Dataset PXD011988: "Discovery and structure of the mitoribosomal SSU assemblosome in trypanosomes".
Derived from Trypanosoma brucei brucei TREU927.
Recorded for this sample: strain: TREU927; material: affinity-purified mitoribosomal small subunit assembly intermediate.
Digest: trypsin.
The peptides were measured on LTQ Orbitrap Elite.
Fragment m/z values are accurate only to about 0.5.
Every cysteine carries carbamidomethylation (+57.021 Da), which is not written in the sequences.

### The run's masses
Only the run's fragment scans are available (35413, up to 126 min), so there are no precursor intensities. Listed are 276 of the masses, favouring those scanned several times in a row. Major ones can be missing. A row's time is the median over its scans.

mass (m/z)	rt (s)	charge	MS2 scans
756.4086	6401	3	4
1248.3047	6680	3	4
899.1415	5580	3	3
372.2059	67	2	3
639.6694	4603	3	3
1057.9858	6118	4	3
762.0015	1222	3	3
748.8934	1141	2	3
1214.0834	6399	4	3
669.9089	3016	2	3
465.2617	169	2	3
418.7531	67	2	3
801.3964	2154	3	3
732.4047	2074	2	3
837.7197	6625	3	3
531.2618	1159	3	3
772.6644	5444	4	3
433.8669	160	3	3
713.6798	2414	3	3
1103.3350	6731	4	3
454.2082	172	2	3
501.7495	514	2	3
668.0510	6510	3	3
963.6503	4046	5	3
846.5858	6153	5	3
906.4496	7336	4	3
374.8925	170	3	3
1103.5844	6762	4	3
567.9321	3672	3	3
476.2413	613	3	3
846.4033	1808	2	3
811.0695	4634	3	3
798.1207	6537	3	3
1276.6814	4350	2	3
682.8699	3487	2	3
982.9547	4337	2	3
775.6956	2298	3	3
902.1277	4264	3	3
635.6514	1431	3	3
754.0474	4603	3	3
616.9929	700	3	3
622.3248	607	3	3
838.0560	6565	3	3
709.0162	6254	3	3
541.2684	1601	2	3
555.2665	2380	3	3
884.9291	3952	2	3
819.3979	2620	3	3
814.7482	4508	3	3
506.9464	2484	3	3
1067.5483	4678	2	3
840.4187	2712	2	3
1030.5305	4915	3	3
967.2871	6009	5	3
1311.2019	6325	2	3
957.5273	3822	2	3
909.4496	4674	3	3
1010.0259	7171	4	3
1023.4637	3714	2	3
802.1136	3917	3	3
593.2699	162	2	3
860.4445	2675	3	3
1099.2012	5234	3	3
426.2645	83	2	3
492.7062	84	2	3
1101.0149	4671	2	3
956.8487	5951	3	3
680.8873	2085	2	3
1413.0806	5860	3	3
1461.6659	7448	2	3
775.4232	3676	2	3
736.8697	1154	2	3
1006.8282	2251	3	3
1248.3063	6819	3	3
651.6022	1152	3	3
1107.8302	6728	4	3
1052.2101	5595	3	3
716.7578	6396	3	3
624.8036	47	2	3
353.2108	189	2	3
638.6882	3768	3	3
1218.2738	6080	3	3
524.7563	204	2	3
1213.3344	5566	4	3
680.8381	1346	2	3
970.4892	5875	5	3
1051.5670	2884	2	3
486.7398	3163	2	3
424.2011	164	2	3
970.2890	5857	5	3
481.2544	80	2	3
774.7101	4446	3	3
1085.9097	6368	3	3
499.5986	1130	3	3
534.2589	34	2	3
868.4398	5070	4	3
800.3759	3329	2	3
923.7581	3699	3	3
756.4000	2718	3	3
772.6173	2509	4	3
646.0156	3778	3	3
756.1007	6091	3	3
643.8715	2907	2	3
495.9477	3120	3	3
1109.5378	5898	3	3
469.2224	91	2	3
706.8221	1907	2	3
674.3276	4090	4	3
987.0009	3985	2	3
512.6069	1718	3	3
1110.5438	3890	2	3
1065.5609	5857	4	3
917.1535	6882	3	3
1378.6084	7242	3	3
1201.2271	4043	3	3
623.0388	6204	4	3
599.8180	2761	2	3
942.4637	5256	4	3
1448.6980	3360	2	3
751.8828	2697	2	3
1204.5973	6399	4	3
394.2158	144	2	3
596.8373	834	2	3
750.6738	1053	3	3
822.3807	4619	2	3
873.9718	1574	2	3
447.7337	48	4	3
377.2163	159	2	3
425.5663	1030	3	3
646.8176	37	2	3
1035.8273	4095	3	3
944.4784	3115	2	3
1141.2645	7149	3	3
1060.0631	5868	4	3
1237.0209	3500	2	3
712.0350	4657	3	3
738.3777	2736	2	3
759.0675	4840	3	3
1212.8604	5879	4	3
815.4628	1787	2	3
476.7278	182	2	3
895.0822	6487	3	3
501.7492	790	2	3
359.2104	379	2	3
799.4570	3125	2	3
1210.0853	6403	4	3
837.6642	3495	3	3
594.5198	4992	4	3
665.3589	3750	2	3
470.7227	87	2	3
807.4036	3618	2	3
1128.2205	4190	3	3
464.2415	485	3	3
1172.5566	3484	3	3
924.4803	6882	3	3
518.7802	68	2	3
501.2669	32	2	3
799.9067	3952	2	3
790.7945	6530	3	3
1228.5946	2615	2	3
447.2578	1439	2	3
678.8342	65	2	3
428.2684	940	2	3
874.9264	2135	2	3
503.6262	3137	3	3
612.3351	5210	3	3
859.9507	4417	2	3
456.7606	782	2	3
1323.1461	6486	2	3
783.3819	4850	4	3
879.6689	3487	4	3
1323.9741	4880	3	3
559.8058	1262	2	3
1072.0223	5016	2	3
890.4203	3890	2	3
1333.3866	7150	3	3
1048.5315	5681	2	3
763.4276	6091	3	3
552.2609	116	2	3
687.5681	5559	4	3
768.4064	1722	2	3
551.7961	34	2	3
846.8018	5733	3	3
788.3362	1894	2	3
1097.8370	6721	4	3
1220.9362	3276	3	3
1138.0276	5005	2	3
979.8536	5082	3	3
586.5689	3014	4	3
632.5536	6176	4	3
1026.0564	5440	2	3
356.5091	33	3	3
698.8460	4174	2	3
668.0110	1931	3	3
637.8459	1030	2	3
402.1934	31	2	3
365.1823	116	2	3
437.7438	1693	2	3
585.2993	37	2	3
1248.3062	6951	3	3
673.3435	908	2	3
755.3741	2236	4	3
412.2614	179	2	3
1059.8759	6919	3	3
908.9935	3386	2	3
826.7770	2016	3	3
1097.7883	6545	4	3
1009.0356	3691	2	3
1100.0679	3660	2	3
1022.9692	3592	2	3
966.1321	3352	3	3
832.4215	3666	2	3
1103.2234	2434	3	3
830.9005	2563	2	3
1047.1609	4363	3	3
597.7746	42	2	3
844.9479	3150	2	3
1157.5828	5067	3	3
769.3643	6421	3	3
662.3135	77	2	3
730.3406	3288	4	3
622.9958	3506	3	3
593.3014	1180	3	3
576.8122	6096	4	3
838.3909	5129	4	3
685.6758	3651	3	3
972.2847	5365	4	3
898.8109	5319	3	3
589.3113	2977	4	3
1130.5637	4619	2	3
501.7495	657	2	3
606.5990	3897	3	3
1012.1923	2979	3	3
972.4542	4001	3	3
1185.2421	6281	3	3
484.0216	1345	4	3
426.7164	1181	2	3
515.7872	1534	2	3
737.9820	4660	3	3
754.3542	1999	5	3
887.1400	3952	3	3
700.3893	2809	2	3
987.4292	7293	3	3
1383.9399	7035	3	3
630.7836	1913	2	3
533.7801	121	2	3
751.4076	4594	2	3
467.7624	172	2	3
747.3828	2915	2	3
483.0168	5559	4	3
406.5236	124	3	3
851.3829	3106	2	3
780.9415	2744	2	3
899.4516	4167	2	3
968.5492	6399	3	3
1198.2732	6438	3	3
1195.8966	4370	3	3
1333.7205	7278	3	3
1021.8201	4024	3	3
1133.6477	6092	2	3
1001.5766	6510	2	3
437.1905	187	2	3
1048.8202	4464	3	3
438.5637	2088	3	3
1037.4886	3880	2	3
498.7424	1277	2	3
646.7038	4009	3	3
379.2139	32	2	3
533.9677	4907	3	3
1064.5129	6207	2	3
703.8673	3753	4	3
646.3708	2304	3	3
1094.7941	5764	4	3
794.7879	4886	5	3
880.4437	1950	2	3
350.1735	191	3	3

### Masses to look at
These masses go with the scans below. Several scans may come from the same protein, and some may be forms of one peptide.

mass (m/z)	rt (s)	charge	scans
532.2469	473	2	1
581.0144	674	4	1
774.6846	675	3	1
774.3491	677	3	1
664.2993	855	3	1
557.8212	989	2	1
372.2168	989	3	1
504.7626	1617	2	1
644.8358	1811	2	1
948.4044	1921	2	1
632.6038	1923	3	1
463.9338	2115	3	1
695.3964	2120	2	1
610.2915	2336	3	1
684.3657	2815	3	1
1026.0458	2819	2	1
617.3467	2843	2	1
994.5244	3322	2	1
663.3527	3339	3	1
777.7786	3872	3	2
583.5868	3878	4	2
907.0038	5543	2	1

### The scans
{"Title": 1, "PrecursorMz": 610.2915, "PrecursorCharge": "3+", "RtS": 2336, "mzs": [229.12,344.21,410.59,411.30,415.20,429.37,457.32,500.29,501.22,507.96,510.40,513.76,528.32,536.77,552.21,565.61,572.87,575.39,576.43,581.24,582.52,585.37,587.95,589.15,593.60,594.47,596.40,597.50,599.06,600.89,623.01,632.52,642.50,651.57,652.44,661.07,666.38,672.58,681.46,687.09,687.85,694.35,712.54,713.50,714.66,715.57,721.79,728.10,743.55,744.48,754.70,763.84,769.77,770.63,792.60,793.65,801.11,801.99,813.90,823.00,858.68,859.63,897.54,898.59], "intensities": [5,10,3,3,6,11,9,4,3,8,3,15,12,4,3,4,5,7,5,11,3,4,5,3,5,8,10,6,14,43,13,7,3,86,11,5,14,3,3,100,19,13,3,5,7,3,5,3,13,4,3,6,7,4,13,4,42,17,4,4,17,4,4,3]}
Explained peaks: y4 = 581.24, y10++ = 594.47, y11++ = 623.01, y12++ = 651.57, y13++ = 687.09, y14++ = 743.55, y15++ = 801.11, y16++ = 858.68, b2 = 229.12, b3 = 344.21, b4 = 457.32, b5 = 528.32, b6 = 585.37
Plausible peptides: {"LDDIAGGGPSHLDYGWR": "99%"}
From: Cytochrome c oxidase subunit IX (Tb10.6k15.2180, Q38AD2)

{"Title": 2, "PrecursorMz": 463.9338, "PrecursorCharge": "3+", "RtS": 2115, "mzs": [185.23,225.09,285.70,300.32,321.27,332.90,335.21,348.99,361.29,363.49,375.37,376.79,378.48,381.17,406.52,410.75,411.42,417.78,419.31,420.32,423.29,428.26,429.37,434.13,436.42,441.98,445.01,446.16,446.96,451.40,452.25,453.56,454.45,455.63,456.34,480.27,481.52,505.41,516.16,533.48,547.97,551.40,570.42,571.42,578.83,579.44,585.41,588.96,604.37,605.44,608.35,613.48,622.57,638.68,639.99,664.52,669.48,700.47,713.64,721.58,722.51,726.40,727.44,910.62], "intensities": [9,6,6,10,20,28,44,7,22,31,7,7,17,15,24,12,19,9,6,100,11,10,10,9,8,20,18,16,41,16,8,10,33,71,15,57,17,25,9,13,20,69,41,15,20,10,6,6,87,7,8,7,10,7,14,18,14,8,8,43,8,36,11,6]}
Explained peaks: y3 = 381.17, y4 = 480.27, y5 = 551.40, y6 = 664.52, y6++ = 332.90, y7 = 721.58, y7++ = 361.29, y8++ = 410.75, b6 = 570.42, b6++ = 285.70, b7 = 669.48, b7++ = 335.21, b8 = 726.40, b9++ = 420.32, b10 = 910.62, b11++ = 505.41, b12++ = 578.83, b13++ = 622.57, y5-H2O = 533.48, b10-H2O++ = 446.96, b13-H2O++ = 613.48, b10++ or b5 = 455.63, b6 iso1 = 571.42, y7 iso1 = 722.51, b8 iso1 = 727.44
Plausible peptides: {"RAGAVDVGLAVFSK": "99%"}
From: Pentacotripeptide-repeat region of PRORP domain-containing protein (Tb03.26J7.930, Q580I7)

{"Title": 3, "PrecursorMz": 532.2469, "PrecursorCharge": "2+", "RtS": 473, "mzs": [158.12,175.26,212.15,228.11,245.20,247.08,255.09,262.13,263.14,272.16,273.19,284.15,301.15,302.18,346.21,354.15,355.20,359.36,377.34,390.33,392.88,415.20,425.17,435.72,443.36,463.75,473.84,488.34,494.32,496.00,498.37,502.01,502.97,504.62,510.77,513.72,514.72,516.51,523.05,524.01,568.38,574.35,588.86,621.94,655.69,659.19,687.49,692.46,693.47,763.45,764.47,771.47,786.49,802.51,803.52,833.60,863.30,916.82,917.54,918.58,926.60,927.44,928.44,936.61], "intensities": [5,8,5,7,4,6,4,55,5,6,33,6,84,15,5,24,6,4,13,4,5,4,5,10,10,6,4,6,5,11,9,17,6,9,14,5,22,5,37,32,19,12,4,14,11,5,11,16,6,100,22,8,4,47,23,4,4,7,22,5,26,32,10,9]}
Explained peaks: y2 = 262.13, y3 = 377.34, y6 = 692.46, y7 = 763.45, y8 = 926.60, b2 = 301.15, b4 = 443.36, b5 = 574.35, b6 = 687.49, b7 = 802.51, b8 = 917.54, y2-NH3 = 245.20, y3-H2O = 359.36, b3-H2O = 354.15, a2 = 273.19, prec-H2O++ = 523.05, b3-H2O iso1 = 355.20, y6 iso1 = 693.47, y7 iso1 = 764.47, b7 iso1 = 803.52, b8 iso1 = 918.58
Plausible peptides: {"HYAAMIDDK": "99%"}
From: Pentacotripeptide-repeat region of PRORP domain-containing protein (Tb03.26J7.930, Q580I7)

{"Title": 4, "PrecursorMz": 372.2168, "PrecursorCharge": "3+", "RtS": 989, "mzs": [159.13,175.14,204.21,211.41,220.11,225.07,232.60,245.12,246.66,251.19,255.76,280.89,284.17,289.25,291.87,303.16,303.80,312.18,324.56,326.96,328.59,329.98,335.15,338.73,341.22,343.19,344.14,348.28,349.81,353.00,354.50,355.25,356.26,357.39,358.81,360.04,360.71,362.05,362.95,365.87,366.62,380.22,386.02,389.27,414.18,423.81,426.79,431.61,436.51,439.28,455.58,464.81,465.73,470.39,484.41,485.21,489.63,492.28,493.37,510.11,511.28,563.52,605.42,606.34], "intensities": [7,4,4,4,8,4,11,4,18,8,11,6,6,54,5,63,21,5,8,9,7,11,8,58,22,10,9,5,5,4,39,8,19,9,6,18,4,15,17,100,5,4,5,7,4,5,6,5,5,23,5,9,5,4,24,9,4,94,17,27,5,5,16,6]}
Explained peaks: y1 = 175.14, y3 = 439.28, y4 = 510.11, y4++ = 255.76, b2 = 251.19, b5 = 492.28, b5++ = 246.66, b6 = 605.42, b6++ = 303.16, b7++ = 338.73, b5 iso1 = 493.37, y4 iso1 = 511.28, b6 iso1 = 606.34
Plausible peptides: {"LHGALLATYR": "99%"}
From: Pentacotripeptide-repeat region of PRORP domain-containing protein (Tb03.26J7.930, Q580I7)

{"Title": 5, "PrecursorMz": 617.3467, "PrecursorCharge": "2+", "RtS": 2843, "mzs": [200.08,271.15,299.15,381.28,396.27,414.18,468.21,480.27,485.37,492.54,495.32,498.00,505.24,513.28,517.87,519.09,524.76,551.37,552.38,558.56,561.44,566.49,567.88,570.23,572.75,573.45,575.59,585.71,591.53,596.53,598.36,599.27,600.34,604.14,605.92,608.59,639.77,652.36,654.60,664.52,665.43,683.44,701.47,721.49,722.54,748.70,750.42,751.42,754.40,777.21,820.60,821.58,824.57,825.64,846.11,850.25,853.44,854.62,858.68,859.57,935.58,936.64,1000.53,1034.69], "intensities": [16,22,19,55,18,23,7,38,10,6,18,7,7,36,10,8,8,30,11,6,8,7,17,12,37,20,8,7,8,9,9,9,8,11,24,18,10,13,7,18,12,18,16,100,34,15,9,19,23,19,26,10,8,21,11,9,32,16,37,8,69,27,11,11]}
Compared with scan 2, this peptide measures about 156.10 Da lighter. Shared peaks include that scan's y3, y4, y5, y6 and y7. Moved by the same mass: that scan's b6 to 414.18 (b5 here), b7 to 513.28 (b6 here), b8 to 570.23 (b7 here), b10 to 754.40 (b9 here).
Explained peaks: y3 = 381.28, y4 = 480.27, y5 = 551.37, y6 = 664.52, y7 = 721.49, y8 = 820.60, y9 = 935.58, y9++ = 468.21, y10 = 1034.69, y10++ = 517.87, b3 = 200.08, b4 = 299.15, b5 = 414.18, b6 = 513.28, b7 = 570.23, b8 = 683.44, b9 = 754.40, b10 = 853.44, b11 = 1000.53, b5-H2O = 396.27, b6-H2O = 495.32, a4 = 271.15, prec-H2O++ = 608.59, y5 iso1 = 552.38, y7 iso1 = 722.54, y8 iso1 = 821.58, b10 iso1 = 854.62, y9 iso1 = 936.64
Plausible peptides: {"AGAVDVGLAVFSK": "99%"}
From: Pentacotripeptide-repeat region of PRORP domain-containing protein (Tb03.26J7.930, Q580I7)

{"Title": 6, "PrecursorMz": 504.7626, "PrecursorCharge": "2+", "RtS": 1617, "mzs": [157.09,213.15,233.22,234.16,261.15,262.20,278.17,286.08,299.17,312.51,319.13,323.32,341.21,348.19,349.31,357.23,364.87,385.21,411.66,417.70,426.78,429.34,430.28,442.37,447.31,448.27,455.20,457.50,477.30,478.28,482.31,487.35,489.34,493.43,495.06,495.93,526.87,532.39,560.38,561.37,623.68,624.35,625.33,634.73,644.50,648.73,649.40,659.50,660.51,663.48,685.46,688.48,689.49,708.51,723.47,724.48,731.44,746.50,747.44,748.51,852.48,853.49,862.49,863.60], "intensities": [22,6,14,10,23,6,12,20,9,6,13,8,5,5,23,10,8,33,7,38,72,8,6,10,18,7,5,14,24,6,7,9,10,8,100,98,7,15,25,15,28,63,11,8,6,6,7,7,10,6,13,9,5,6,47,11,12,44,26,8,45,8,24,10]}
Explained peaks: y2 = 278.17, y3 = 349.31, y4 = 477.30, y5 = 624.35, y6 = 723.47, y7 = 852.48, y7++ = 426.78, b2 = 157.09, b3 = 286.08, b4 = 385.21, b5 = 532.39, b6 = 660.51, b7 = 731.44, b8 = 862.49, y2-NH3 = 261.15, a4 = 357.23, y4 iso1 = 478.28, y5 iso1 = 625.33, y6 iso1 = 724.48, y7 iso1 = 853.49, b8 iso1 = 863.60
Plausible peptides: {"GVEVFQAMK": "99%"}
From: Pentacotripeptide-repeat region of PRORP domain-containing protein (Tb03.26J7.930, Q580I7)

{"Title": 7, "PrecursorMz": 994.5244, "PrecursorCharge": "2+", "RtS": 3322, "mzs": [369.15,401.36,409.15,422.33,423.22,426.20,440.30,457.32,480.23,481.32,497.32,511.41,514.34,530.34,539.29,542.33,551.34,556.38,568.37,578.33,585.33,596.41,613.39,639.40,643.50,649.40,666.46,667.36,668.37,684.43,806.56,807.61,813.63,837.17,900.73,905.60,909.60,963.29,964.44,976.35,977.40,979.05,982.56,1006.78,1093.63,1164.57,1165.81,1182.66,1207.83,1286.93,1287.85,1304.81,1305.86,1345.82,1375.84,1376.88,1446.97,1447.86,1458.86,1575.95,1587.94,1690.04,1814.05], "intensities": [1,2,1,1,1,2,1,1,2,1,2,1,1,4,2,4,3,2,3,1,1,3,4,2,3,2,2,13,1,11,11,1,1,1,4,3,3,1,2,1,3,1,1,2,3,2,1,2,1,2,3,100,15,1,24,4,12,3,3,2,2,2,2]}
Explained peaks: y3 = 401.36, y4 = 530.34, y5 = 643.50, y6 = 806.56, y7 = 905.60, y8 = 1006.78, y9 = 1093.63, y11 = 1304.81, y12 = 1375.84, y13 = 1446.97, y15 = 1690.04, y16++ = 909.60, b5 = 542.33, b6 = 613.39, b7 = 684.43, b10 = 982.56, b12 = 1182.66, b14 = 1458.86, b15 = 1587.94, b17 = 1814.05, y11-NH3 = 1287.85, y16-H2O++ = 900.73, b6-NH3 = 596.41, b7-H2O = 666.46, b7-NH3 = 667.36, b7-NH3 iso1 = 668.37, y6 iso1 = 807.61, y11 iso1 = 1305.86, y12 iso1 = 1376.88, y13 iso1 = 1447.86
Plausible peptides: {"AVQNEAAPNSTVYLELLR": "99%"}
From: Pentacotripeptide-repeat region of PRORP domain-containing protein (Tb03.26J7.930, Q580I7)

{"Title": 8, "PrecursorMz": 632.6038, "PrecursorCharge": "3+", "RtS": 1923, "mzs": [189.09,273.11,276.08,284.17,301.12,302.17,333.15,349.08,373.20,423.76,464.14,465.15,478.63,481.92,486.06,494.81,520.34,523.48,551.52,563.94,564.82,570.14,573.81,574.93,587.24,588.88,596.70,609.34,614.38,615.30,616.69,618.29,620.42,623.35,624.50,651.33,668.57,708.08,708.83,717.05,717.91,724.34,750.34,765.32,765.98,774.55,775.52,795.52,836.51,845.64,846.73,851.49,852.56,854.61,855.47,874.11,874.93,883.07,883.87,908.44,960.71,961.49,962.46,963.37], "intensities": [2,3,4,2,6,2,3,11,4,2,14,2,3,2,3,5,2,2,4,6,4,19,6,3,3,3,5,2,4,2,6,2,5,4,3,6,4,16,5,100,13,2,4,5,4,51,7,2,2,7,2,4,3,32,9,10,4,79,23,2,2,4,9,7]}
Explained peaks: y4 = 520.34, y5 = 651.33, y6 = 750.34, y7 = 851.49, y8++ = 494.81, y9++ = 551.52, y11++ = 668.57, y12++ = 717.05, y13++ = 774.55, y14++ = 854.61, y14+++ = 570.14, y15++ = 883.07, b3 = 349.08, b4 = 464.14, b8 = 908.44, b10++ = 573.81, b11++ = 623.35, y12-H2O++ = 708.08, y15-H2O++ = 874.11, b4 iso1 = 465.15, y7 iso1 = 852.56
Plausible peptides: {"MGCDPYALHTVMNACR": "99%"}
From: Pentacotripeptide-repeat region of PRORP domain-containing protein (Tb03.26J7.930, Q580I7)

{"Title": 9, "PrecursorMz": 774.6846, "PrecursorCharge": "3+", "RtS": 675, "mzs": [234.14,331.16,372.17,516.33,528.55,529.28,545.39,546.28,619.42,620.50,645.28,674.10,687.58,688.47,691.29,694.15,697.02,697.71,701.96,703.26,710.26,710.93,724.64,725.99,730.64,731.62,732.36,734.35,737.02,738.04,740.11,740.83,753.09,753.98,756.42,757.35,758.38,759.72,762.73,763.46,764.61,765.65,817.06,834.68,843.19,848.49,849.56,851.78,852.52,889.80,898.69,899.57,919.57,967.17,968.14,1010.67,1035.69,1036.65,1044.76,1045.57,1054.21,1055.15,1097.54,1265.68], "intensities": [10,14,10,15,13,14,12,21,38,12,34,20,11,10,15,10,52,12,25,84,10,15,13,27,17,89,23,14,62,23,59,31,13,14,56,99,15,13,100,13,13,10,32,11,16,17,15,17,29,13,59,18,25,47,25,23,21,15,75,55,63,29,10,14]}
Explained peaks: y2 = 234.14, y5 = 619.42, y6 = 734.35, y7 = 848.49, y8 = 919.57, y13++ = 737.02, y14++ = 817.06, y15++ = 898.69, y16++ = 967.17, y16+++ = 645.28, y17++ = 1010.67, y17+++ = 674.10, y18++ = 1054.21, y18+++ = 703.26, b11 = 1265.68, b12++ = 701.96, b15++ = 851.78, b18++ = 1044.76, b19+++ = 725.99, y3-H2O = 331.16, y5 iso1 = 620.50
Plausible peptides: {"LTSSHYCTLMAHANDNRDSK with an M+1 precursor": "99%"}
From: Pentacotripeptide-repeat region of PRORP domain-containing protein (Tb03.26J7.930, Q580I7)

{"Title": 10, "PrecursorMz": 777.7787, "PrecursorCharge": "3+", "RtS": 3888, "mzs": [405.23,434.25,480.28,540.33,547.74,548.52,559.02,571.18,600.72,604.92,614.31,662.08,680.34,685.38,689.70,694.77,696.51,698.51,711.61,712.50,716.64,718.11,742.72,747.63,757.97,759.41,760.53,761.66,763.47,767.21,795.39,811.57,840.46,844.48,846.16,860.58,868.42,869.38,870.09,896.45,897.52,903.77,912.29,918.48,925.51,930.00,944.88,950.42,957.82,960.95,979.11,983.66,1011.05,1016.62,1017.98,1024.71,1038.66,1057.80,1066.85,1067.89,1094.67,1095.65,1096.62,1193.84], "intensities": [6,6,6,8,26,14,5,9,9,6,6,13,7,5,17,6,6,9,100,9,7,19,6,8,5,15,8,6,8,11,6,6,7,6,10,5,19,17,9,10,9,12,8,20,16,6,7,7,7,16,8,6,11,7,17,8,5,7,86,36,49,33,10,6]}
Explained peaks: y4 = 434.25, y5 = 571.18, y10 = 1094.67, y11 = 1193.84, y13++ = 718.11, y16++ = 868.42, y17++ = 918.48, y19++ = 1017.98, y20++ = 1066.85, y20+++ = 711.61, y7-H2O = 795.39, b5-NH3 = 480.28, y10 iso1 = 1095.65
Plausible peptides: {"AKPTVVGMLLQVPIAELHSATR": "99%"}
From: Pentacotripeptide-repeat region of PRORP domain-containing protein (Tb03.26J7.930, Q580I7)

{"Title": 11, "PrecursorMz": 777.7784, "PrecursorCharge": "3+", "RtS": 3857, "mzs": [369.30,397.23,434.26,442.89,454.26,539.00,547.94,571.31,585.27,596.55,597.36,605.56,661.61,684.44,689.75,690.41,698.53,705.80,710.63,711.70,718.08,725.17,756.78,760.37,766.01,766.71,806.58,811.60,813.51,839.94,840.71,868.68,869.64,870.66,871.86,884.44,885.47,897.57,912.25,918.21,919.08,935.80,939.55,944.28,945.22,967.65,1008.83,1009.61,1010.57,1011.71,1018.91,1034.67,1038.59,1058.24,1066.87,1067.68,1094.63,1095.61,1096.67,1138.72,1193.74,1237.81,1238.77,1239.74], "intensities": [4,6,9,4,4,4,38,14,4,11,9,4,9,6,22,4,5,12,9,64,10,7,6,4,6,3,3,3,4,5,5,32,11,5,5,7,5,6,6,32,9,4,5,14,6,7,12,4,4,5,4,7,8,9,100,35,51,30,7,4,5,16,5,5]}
Same precursor as scan 10. Shared peaks include scan 10's y5, y10, y11, y13++, y16++, y17++, y20++ and y20+++.
Explained peaks: y4 = 434.26, y5 = 571.31, y6 = 684.44, y7 = 813.51, y8 = 884.44, y10 = 1094.63, y10++ = 547.94, y11 = 1193.74, y12++ = 661.61, y13++ = 718.08, y15++ = 839.94, y16++ = 868.68, y17++ = 918.21, y18++ = 967.65, y20++ = 1066.87, y20+++ = 711.70, b6 = 596.55, b9 = 897.57, b11 = 1138.72, b12 = 1237.81, y8 iso1 = 885.47, y10 iso1 = 1095.61, b12 iso1 = 1238.77
Plausible peptides: {"AKPTVVGMLLQVPIAELHSATR": "99%"}
From: Pentacotripeptide-repeat region of PRORP domain-containing protein (Tb03.26J7.930, Q580I7)

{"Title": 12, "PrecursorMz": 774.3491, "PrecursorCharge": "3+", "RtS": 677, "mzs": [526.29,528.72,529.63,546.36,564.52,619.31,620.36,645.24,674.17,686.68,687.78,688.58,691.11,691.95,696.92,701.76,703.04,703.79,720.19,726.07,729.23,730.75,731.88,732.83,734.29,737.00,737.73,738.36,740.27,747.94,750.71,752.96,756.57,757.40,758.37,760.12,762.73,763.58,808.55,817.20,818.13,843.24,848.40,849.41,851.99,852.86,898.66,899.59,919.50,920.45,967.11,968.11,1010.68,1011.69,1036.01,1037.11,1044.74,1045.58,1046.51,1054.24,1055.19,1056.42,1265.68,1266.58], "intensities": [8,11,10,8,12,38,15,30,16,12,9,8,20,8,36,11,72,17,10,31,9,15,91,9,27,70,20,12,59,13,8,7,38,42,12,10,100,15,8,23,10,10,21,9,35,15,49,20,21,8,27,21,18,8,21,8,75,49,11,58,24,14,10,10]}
Explained peaks: y5 = 619.31, y6 = 734.29, y7 = 848.40, y8 = 919.50, y9++ = 528.72, y10++ = 564.52, y12++ = 686.68, y14++ = 817.20, y15++ = 898.66, y16++ = 967.11, y16+++ = 645.24, y17++ = 1010.68, y17+++ = 674.17, y18++ = 1054.24, y18+++ = 703.04, b5 = 526.29, b11 = 1265.68, b12++ = 701.76, b13++ = 737.73, b15++ = 851.99, b18++ = 1044.74, b18+++ = 696.92, b19+++ = 726.07, y13++ or y19+++ = 737.00, y5 iso1 = 620.36, y8 iso1 = 920.45
Plausible peptides: {"LTSSHYCTLMAHANDNRDSK": "99%"}
From: Pentacotripeptide-repeat region of PRORP domain-containing protein (Tb03.26J7.930, Q580I7)

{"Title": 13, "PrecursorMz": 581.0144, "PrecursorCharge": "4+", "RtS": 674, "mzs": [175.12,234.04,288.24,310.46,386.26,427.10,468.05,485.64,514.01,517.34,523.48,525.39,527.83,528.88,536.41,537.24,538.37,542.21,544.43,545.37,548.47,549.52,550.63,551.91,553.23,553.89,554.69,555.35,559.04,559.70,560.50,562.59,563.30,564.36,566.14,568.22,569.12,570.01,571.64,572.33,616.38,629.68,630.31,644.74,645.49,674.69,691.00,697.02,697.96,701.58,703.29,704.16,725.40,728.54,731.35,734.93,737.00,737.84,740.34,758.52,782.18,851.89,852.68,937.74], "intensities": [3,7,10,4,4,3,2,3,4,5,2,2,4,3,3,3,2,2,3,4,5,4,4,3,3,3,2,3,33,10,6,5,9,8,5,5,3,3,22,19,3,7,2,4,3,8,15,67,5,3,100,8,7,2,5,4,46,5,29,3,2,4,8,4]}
Explained peaks: y2 = 234.04, y18+++ = 703.29, b18+++ = 697.02, b18-H2O+++ or b18-NH3+++ = 691.00, y13++ or y19+++ = 737.00
Plausible peptides: {"LTSSHYCTLMAHANDNRDSK": "99%"}
From: Pentacotripeptide-repeat region of PRORP domain-containing protein (Tb03.26J7.930, Q580I7)

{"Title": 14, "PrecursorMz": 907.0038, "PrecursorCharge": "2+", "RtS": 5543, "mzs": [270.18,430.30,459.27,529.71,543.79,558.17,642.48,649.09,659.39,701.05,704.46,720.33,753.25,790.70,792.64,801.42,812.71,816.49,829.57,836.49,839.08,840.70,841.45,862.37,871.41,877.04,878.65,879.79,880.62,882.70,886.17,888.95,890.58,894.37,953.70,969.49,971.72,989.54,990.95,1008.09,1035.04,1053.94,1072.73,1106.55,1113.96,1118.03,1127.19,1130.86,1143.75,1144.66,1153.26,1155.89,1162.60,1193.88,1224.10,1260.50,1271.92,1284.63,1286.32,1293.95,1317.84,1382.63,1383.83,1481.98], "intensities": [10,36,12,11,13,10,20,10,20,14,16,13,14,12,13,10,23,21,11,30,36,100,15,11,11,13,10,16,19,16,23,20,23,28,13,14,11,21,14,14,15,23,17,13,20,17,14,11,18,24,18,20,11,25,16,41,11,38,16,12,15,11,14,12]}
Explained peaks: y4 = 430.30, y6 = 642.48, y10 = 1143.75, y11 = 1271.92, y12++ = 701.05, b7 = 801.42, b11 = 1284.63, b12 = 1383.83
Plausible peptides: {"LAEVEQMLQELVGVVR": "90%"}
From: Uncharacterized protein (Tb03.25B21.30, Q57XK5)

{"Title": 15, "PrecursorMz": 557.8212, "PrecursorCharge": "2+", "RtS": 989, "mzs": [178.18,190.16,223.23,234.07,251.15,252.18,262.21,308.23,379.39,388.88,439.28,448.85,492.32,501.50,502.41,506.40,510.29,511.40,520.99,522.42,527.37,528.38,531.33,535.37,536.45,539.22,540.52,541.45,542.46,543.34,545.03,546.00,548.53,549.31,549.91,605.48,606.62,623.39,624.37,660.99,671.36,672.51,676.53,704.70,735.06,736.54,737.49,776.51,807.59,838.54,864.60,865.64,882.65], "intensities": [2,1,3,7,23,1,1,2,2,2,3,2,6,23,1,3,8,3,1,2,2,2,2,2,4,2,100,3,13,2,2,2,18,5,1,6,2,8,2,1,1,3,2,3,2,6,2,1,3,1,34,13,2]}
The same neutral mass as scan 4, in a different charge state and at about the same time. Shared peaks include that scan's b2, y3 and y4.
Explained peaks: y3 = 439.28, y4 = 510.29, y5 = 623.39, y6 = 736.54, y7 = 807.59, y8 = 864.60, y9++ = 501.50, b2 = 251.15, b3 = 308.23, b4 = 379.39, a2 = 223.23, y4 iso1 = 511.40, y5 iso1 = 624.37, y6 iso1 = 737.49, y8 iso1 = 865.64
Plausible peptides: {"LHGALLATYR": "99%"}
From: Pentacotripeptide-repeat region of PRORP domain-containing protein (Tb03.26J7.930, Q580I7)

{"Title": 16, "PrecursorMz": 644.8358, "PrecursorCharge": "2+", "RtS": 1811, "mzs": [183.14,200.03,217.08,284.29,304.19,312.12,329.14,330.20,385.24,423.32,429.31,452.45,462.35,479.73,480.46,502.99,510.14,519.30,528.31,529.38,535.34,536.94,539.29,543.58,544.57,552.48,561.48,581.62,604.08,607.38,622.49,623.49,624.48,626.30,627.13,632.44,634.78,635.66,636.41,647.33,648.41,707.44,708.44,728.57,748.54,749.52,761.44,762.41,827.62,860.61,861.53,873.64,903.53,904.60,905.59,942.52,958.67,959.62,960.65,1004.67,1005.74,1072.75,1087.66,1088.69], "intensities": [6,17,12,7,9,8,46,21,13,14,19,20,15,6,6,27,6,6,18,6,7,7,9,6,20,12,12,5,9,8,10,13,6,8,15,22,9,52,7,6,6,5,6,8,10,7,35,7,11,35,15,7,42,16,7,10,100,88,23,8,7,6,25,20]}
Explained peaks: y4 = 462.35, y5 = 561.48, y6 = 632.44, y7 = 761.44, y8 = 860.61, y9 = 959.62, y9++ = 480.46, y10 = 1072.75, y10++ = 536.94, b2 = 217.08, b4 = 429.31, b5 = 528.31, b7 = 728.57, b8 = 827.62, b9 = 942.52, b3-H2O = 312.12, prec-H2O++ = 635.66, b5 iso1 = 529.38, y7 iso1 = 762.41, y8 iso1 = 861.53, y9 iso1 = 960.65
Plausible peptides: {"SEIVVEAVDEAK": "99%"}
From: Pentacotripeptide-repeat region of PRORP domain-containing protein (Tb03.26J7.930, Q580I7)

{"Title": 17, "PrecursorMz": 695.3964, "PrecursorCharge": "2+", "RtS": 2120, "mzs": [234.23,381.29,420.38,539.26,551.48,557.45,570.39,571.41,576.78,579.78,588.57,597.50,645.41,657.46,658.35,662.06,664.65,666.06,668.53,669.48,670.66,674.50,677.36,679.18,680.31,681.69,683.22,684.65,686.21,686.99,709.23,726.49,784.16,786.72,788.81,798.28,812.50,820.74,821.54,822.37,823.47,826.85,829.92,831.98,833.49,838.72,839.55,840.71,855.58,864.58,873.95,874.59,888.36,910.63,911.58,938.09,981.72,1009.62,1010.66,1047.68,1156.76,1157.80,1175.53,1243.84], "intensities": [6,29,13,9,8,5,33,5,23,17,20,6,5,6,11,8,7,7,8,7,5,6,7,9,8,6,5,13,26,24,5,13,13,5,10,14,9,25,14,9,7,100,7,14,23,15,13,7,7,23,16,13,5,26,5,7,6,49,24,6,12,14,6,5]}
Same neutral mass as scan 2, in a different charge state and at about the same time. The peaks in common include that scan's b6, b7, b8, b9++, b10, y3, y5 and y6.
Explained peaks: y2 = 234.23, y3 = 381.29, y5 = 551.48, y6 = 664.65, b6 = 570.39, b7 = 669.48, b8 = 726.49, b9 = 839.55, b9++ = 420.38, b10 = 910.63, b11 = 1009.62, b12 = 1156.76, b13 = 1243.84, a11 = 981.72, b6 iso1 = 571.41, b9 iso1 = 840.71, b10 iso1 = 911.58, b11 iso1 = 1010.66
Plausible peptides: {"RAGAVDVGLAVFSK": "99%"}
From: Pentacotripeptide-repeat region of PRORP domain-containing protein (Tb03.26J7.930, Q580I7)

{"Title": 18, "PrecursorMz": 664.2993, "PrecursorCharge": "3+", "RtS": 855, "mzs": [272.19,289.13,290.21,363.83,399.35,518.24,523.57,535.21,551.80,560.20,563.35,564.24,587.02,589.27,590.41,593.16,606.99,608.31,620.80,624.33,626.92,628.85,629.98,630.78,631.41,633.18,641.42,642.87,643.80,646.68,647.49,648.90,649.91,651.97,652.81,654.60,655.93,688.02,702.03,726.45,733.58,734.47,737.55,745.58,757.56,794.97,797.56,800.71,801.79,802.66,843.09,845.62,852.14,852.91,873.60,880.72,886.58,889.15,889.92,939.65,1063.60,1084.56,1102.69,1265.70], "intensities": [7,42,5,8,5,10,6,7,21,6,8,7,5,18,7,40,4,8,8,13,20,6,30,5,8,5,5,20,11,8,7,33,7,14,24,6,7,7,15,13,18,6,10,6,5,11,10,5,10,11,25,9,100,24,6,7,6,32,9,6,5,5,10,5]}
Relative to scan 12, the neutral mass is about 330.15 Da lighter. Shared peaks include scan 12's b11, b12++, b13++ and b15++. Moved by the same mass, divided by the ion's charge: that scan's y5 to 289.13 (y2 here), y7 to 518.24 (y4 here), y8 to 589.27 (y5 here), y9++ to 363.83 (y6++ here), y10++ to 399.35 (y7++ here).
Explained peaks: y2 = 289.13, y4 = 518.24, y5 = 589.27, y6 = 726.45, y6++ = 363.83, y7 = 797.56, y7++ = 399.35, y11++ = 651.97, y12++ = 733.58, y13++ = 801.79, y14++ = 845.62, y15++ = 889.15, y15+++ = 593.16, y16++ = 939.65, y16+++ = 626.92, b9 = 1063.60, b11 = 1265.70, b12++ = 702.03, b13++ = 737.55, b15++ = 852.14, y2-NH3 = 272.19, y11-H2O++ = 642.87, b11-H2O++ = 624.33, b15-H2O++ = 843.09, y5 iso1 = 590.41
Plausible peptides: {"LTSSHYCTLMAHANDNR": "99%"}
From: Pentacotripeptide-repeat region of PRORP domain-containing protein (Tb03.26J7.930, Q580I7)

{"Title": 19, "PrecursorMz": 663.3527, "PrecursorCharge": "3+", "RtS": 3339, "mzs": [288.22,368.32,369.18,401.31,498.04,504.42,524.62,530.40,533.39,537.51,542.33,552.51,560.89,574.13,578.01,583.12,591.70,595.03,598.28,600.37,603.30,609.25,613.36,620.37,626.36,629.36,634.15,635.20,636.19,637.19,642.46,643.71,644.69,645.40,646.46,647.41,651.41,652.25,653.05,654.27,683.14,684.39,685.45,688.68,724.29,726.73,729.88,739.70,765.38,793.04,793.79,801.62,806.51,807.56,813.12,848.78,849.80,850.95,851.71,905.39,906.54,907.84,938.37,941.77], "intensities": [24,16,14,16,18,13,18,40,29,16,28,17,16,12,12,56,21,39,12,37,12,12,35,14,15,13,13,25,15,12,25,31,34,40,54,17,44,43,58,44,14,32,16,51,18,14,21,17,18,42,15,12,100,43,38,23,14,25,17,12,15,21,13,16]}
Same neutral mass as scan 7, at another charge and at about the same time. The peaks in common include that scan's b5, b6, b7, y3, y4 and y6.
Explained peaks: y2 = 288.22, y3 = 401.31, y4 = 530.40, y6 = 806.51, y11++ = 653.05, y12++ = 688.68, b5 = 542.33, b6 = 613.36, b7 = 684.39, b14++ = 729.88, b16++ = 850.95, b7 iso1 = 685.45, y6 iso1 = 807.56
Plausible peptides: {"AVQNEAAPNSTVYLELLR": "99%"}
From: Pentacotripeptide-repeat region of PRORP domain-containing protein (Tb03.26J7.930, Q580I7)

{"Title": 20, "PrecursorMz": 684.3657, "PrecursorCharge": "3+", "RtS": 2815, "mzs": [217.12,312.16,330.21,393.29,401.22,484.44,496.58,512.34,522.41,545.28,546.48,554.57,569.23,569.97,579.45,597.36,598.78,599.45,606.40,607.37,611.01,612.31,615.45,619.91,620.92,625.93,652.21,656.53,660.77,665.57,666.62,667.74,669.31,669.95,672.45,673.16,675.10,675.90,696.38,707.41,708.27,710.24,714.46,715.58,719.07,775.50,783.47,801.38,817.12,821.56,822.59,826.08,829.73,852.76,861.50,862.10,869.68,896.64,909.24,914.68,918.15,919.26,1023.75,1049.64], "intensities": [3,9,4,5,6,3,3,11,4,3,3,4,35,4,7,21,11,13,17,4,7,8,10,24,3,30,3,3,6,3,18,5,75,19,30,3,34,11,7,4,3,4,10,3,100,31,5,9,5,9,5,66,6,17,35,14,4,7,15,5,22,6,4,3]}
Explained peaks: y5 = 597.36, y9 = 1023.75, y9++ = 512.34, y10++ = 569.23, y11++ = 625.93, y12++ = 669.31, y13++ = 719.07, y14++ = 775.50, y15++ = 826.08, y16++ = 861.50, y17++ = 918.15, b2 = 217.12, b3 = 330.21, b4 = 401.22, b6 = 615.45, b7 = 714.46, b8 = 801.38, b9 = 914.68, y5-H2O = 579.45, y16-H2O++ = 852.76, y17-H2O++ = 909.24, b3-H2O = 312.16, b7-H2O = 696.38, b8-H2O = 783.47, b7 iso1 = 715.58
Plausible peptides: {"DTLATLVSLNPNNTSHVVR": "99%"}
From: Pentacotripeptide-repeat region of PRORP domain-containing protein (Tb03.26J7.930, Q580I7)

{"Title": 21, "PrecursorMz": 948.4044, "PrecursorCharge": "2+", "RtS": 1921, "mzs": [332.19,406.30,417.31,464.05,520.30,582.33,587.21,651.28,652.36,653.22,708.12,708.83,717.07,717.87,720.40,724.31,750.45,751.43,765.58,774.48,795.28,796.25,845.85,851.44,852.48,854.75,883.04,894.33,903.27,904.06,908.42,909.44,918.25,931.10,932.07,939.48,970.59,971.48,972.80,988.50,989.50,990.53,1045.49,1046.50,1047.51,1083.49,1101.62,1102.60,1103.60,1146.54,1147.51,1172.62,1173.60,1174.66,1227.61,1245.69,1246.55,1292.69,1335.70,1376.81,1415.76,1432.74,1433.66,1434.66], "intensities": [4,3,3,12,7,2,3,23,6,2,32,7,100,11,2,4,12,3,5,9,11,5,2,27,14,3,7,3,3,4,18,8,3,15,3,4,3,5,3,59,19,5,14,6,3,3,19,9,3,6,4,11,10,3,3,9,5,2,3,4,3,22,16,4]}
The same neutral mass as scan 8, in a different charge state and at about the same time. Recurring here: scan 8's b8, y4, y5, y6, y7, y12++, y13++ and y15++.
Explained peaks: y3 = 406.30, y4 = 520.30, y5 = 651.28, y6 = 750.45, y7 = 851.44, y8 = 988.50, y9 = 1101.62, y10 = 1172.62, y11 = 1335.70, y12 = 1432.74, y12++ = 717.07, y13++ = 774.48, y15++ = 883.04, b4 = 464.05, b6 = 724.31, b7 = 795.28, b8 = 908.42, b9 = 1045.49, b10 = 1146.54, b11 = 1245.69, y8-NH3 = 971.48, y9-H2O = 1083.49, y12-NH3 = 1415.76, y12-H2O++ = 708.12, b11-H2O = 1227.61, prec-H2O++ = 939.48, y5 iso1 = 652.36, y6 iso1 = 751.43, b7 iso1 = 796.25, y7 iso1 = 852.48, b8 iso1 = 909.44, y8 iso1 = 989.50, b9 iso1 = 1046.50, y9 iso1 = 1102.60, b10 iso1 = 1147.51, y10 iso1 = 1173.60, b11 iso1 = 1246.55, y12 iso1 = 1433.66
Plausible peptides: {"MGCDPYALHTVMNACR": "99%"}
From: Pentacotripeptide-repeat region of PRORP domain-containing protein (Tb03.26J7.930, Q580I7)

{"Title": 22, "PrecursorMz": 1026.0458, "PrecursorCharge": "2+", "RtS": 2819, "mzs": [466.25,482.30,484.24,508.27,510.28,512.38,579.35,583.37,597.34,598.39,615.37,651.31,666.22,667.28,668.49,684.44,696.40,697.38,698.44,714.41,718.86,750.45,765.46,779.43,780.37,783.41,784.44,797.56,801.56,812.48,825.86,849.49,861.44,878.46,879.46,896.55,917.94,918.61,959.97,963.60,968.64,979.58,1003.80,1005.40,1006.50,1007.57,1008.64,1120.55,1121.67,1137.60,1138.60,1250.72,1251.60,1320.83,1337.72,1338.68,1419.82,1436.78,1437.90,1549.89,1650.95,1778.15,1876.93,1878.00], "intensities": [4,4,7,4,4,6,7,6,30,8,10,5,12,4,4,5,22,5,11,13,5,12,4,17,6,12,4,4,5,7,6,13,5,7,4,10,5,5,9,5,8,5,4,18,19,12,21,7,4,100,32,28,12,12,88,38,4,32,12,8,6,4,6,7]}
The same neutral mass as scan 20, in a different charge state and at about the same time. Shared peaks include scan 20's b6, b7, b8, y9++, y13++, y16++ and y17++.
Explained peaks: y4 = 510.28, y6 = 698.44, y7 = 812.48, y9++ = 512.38, y10 = 1137.60, y11 = 1250.72, y12 = 1337.72, y13 = 1436.78, y13++ = 718.86, y14 = 1549.89, y15 = 1650.95, y16++ = 861.44, y17++ = 917.94, y18++ = 968.64, b6 = 615.37, b7 = 714.41, b8 = 801.56, b18 = 1876.93, y5-H2O = 579.35, y9-NH3 = 1006.50, y10-NH3 = 1120.55, y13-NH3 = 1419.82, b5-H2O = 484.24, b7-H2O = 696.40, b8-H2O = 783.41, b9-H2O = 896.55, y5 or b6-H2O = 597.34, y9-NH3 iso1 = 1007.57, y10-NH3 iso1 = 1121.67, y10 iso1 = 1138.60, y11 iso1 = 1251.60, y12 iso1 = 1338.68, y13 iso1 = 1437.90, b18 iso1 = 1878.00
Plausible peptides: {"DTLATLVSLNPNNTSHVVR": "99%"}
From: Pentacotripeptide-repeat region of PRORP domain-containing protein (Tb03.26J7.930, Q580I7)

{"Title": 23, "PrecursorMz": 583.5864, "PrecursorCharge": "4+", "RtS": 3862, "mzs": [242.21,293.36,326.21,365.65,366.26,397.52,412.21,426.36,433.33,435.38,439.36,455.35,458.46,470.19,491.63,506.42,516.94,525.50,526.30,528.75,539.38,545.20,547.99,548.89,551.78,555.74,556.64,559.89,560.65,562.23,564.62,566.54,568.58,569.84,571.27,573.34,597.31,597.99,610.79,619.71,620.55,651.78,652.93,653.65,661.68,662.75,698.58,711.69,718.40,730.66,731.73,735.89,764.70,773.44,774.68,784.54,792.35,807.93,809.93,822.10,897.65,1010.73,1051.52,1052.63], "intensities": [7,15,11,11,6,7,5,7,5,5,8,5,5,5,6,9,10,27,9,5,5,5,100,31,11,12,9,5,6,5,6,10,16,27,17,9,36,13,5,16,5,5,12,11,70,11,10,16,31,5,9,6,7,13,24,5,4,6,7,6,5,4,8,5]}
The same neutral mass as scan 10, in a different charge state and at about the same time. The peaks in common include that scan's y5, y13++ and y20+++.
Explained peaks: y5 = 571.27, y10++ = 547.99, y11++ = 597.31, y12++ = 661.68, y13++ = 718.40, y14++ = 774.68, y14+++ = 516.94, y20+++ = 711.69, b8 = 784.54, b9 = 897.65, b10 = 1010.73, b11++ = 569.84, b12++ = 619.71
Plausible peptides: {"AKPTVVGMLLQVPIAELHSATR": "90%"}
From: Pentacotripeptide-repeat region of PRORP domain-containing protein (Tb03.26J7.930, Q580I7)

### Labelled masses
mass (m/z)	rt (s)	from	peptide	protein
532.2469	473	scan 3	HYAAMIDDK	Tb03.26J7.930
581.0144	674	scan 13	LTSSHYCTLMAHANDNRDSK	Tb03.26J7.930
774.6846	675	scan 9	LTSSHYCTLMAHANDNRDSK with an M+1 precursor	Tb03.26J7.930
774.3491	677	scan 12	LTSSHYCTLMAHANDNRDSK	Tb03.26J7.930
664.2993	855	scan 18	LTSSHYCTLMAHANDNR	Tb03.26J7.930
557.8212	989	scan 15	LHGALLATYR	Tb03.26J7.930
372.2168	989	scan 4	LHGALLATYR	Tb03.26J7.930
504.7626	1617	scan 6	GVEVFQAMK	Tb03.26J7.930
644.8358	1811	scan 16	SEIVVEAVDEAK	Tb03.26J7.930
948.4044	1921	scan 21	MGCDPYALHTVMNACR	Tb03.26J7.930
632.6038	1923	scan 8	MGCDPYALHTVMNACR	Tb03.26J7.930
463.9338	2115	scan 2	RAGAVDVGLAVFSK	Tb03.26J7.930
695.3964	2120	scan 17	RAGAVDVGLAVFSK	Tb03.26J7.930
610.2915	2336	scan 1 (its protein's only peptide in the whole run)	LDDIAGGGPSHLDYGWR	Cytochrome c oxidase subunit IX (Q38AD2) (rests on one peptide)
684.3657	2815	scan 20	DTLATLVSLNPNNTSHVVR	Tb03.26J7.930
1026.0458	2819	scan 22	DTLATLVSLNPNNTSHVVR	Tb03.26J7.930
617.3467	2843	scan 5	AGAVDVGLAVFSK	Tb03.26J7.930
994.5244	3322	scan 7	AVQNEAAPNSTVYLELLR	Tb03.26J7.930
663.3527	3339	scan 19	AVQNEAAPNSTVYLELLR	Tb03.26J7.930
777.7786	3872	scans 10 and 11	AKPTVVGMLLQVPIAELHSATR	Tb03.26J7.930
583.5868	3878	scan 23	AKPTVVGMLLQVPIAELHSATR	Tb03.26J7.930
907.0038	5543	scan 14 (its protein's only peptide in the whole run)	LAEVEQMLQELVGVVR	Tb03.25B21.30 (rests on one peptide)

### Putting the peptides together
- Scans 2, 3, 4, 5, 6, 7, 8, 9, 10, 11, 12, 13, 15, 16, 17, 18, 19, 20, 21, 22 and 23: 12 peptides of Pentacotripeptide-repeat region of PRORP domain-containing protein (Tb03.26J7.930, Q580I7). These scans cover residues 38-59, 88-99, 102-121, 140-149, 160-216, 263-271 and 280-298 of its 675 residues.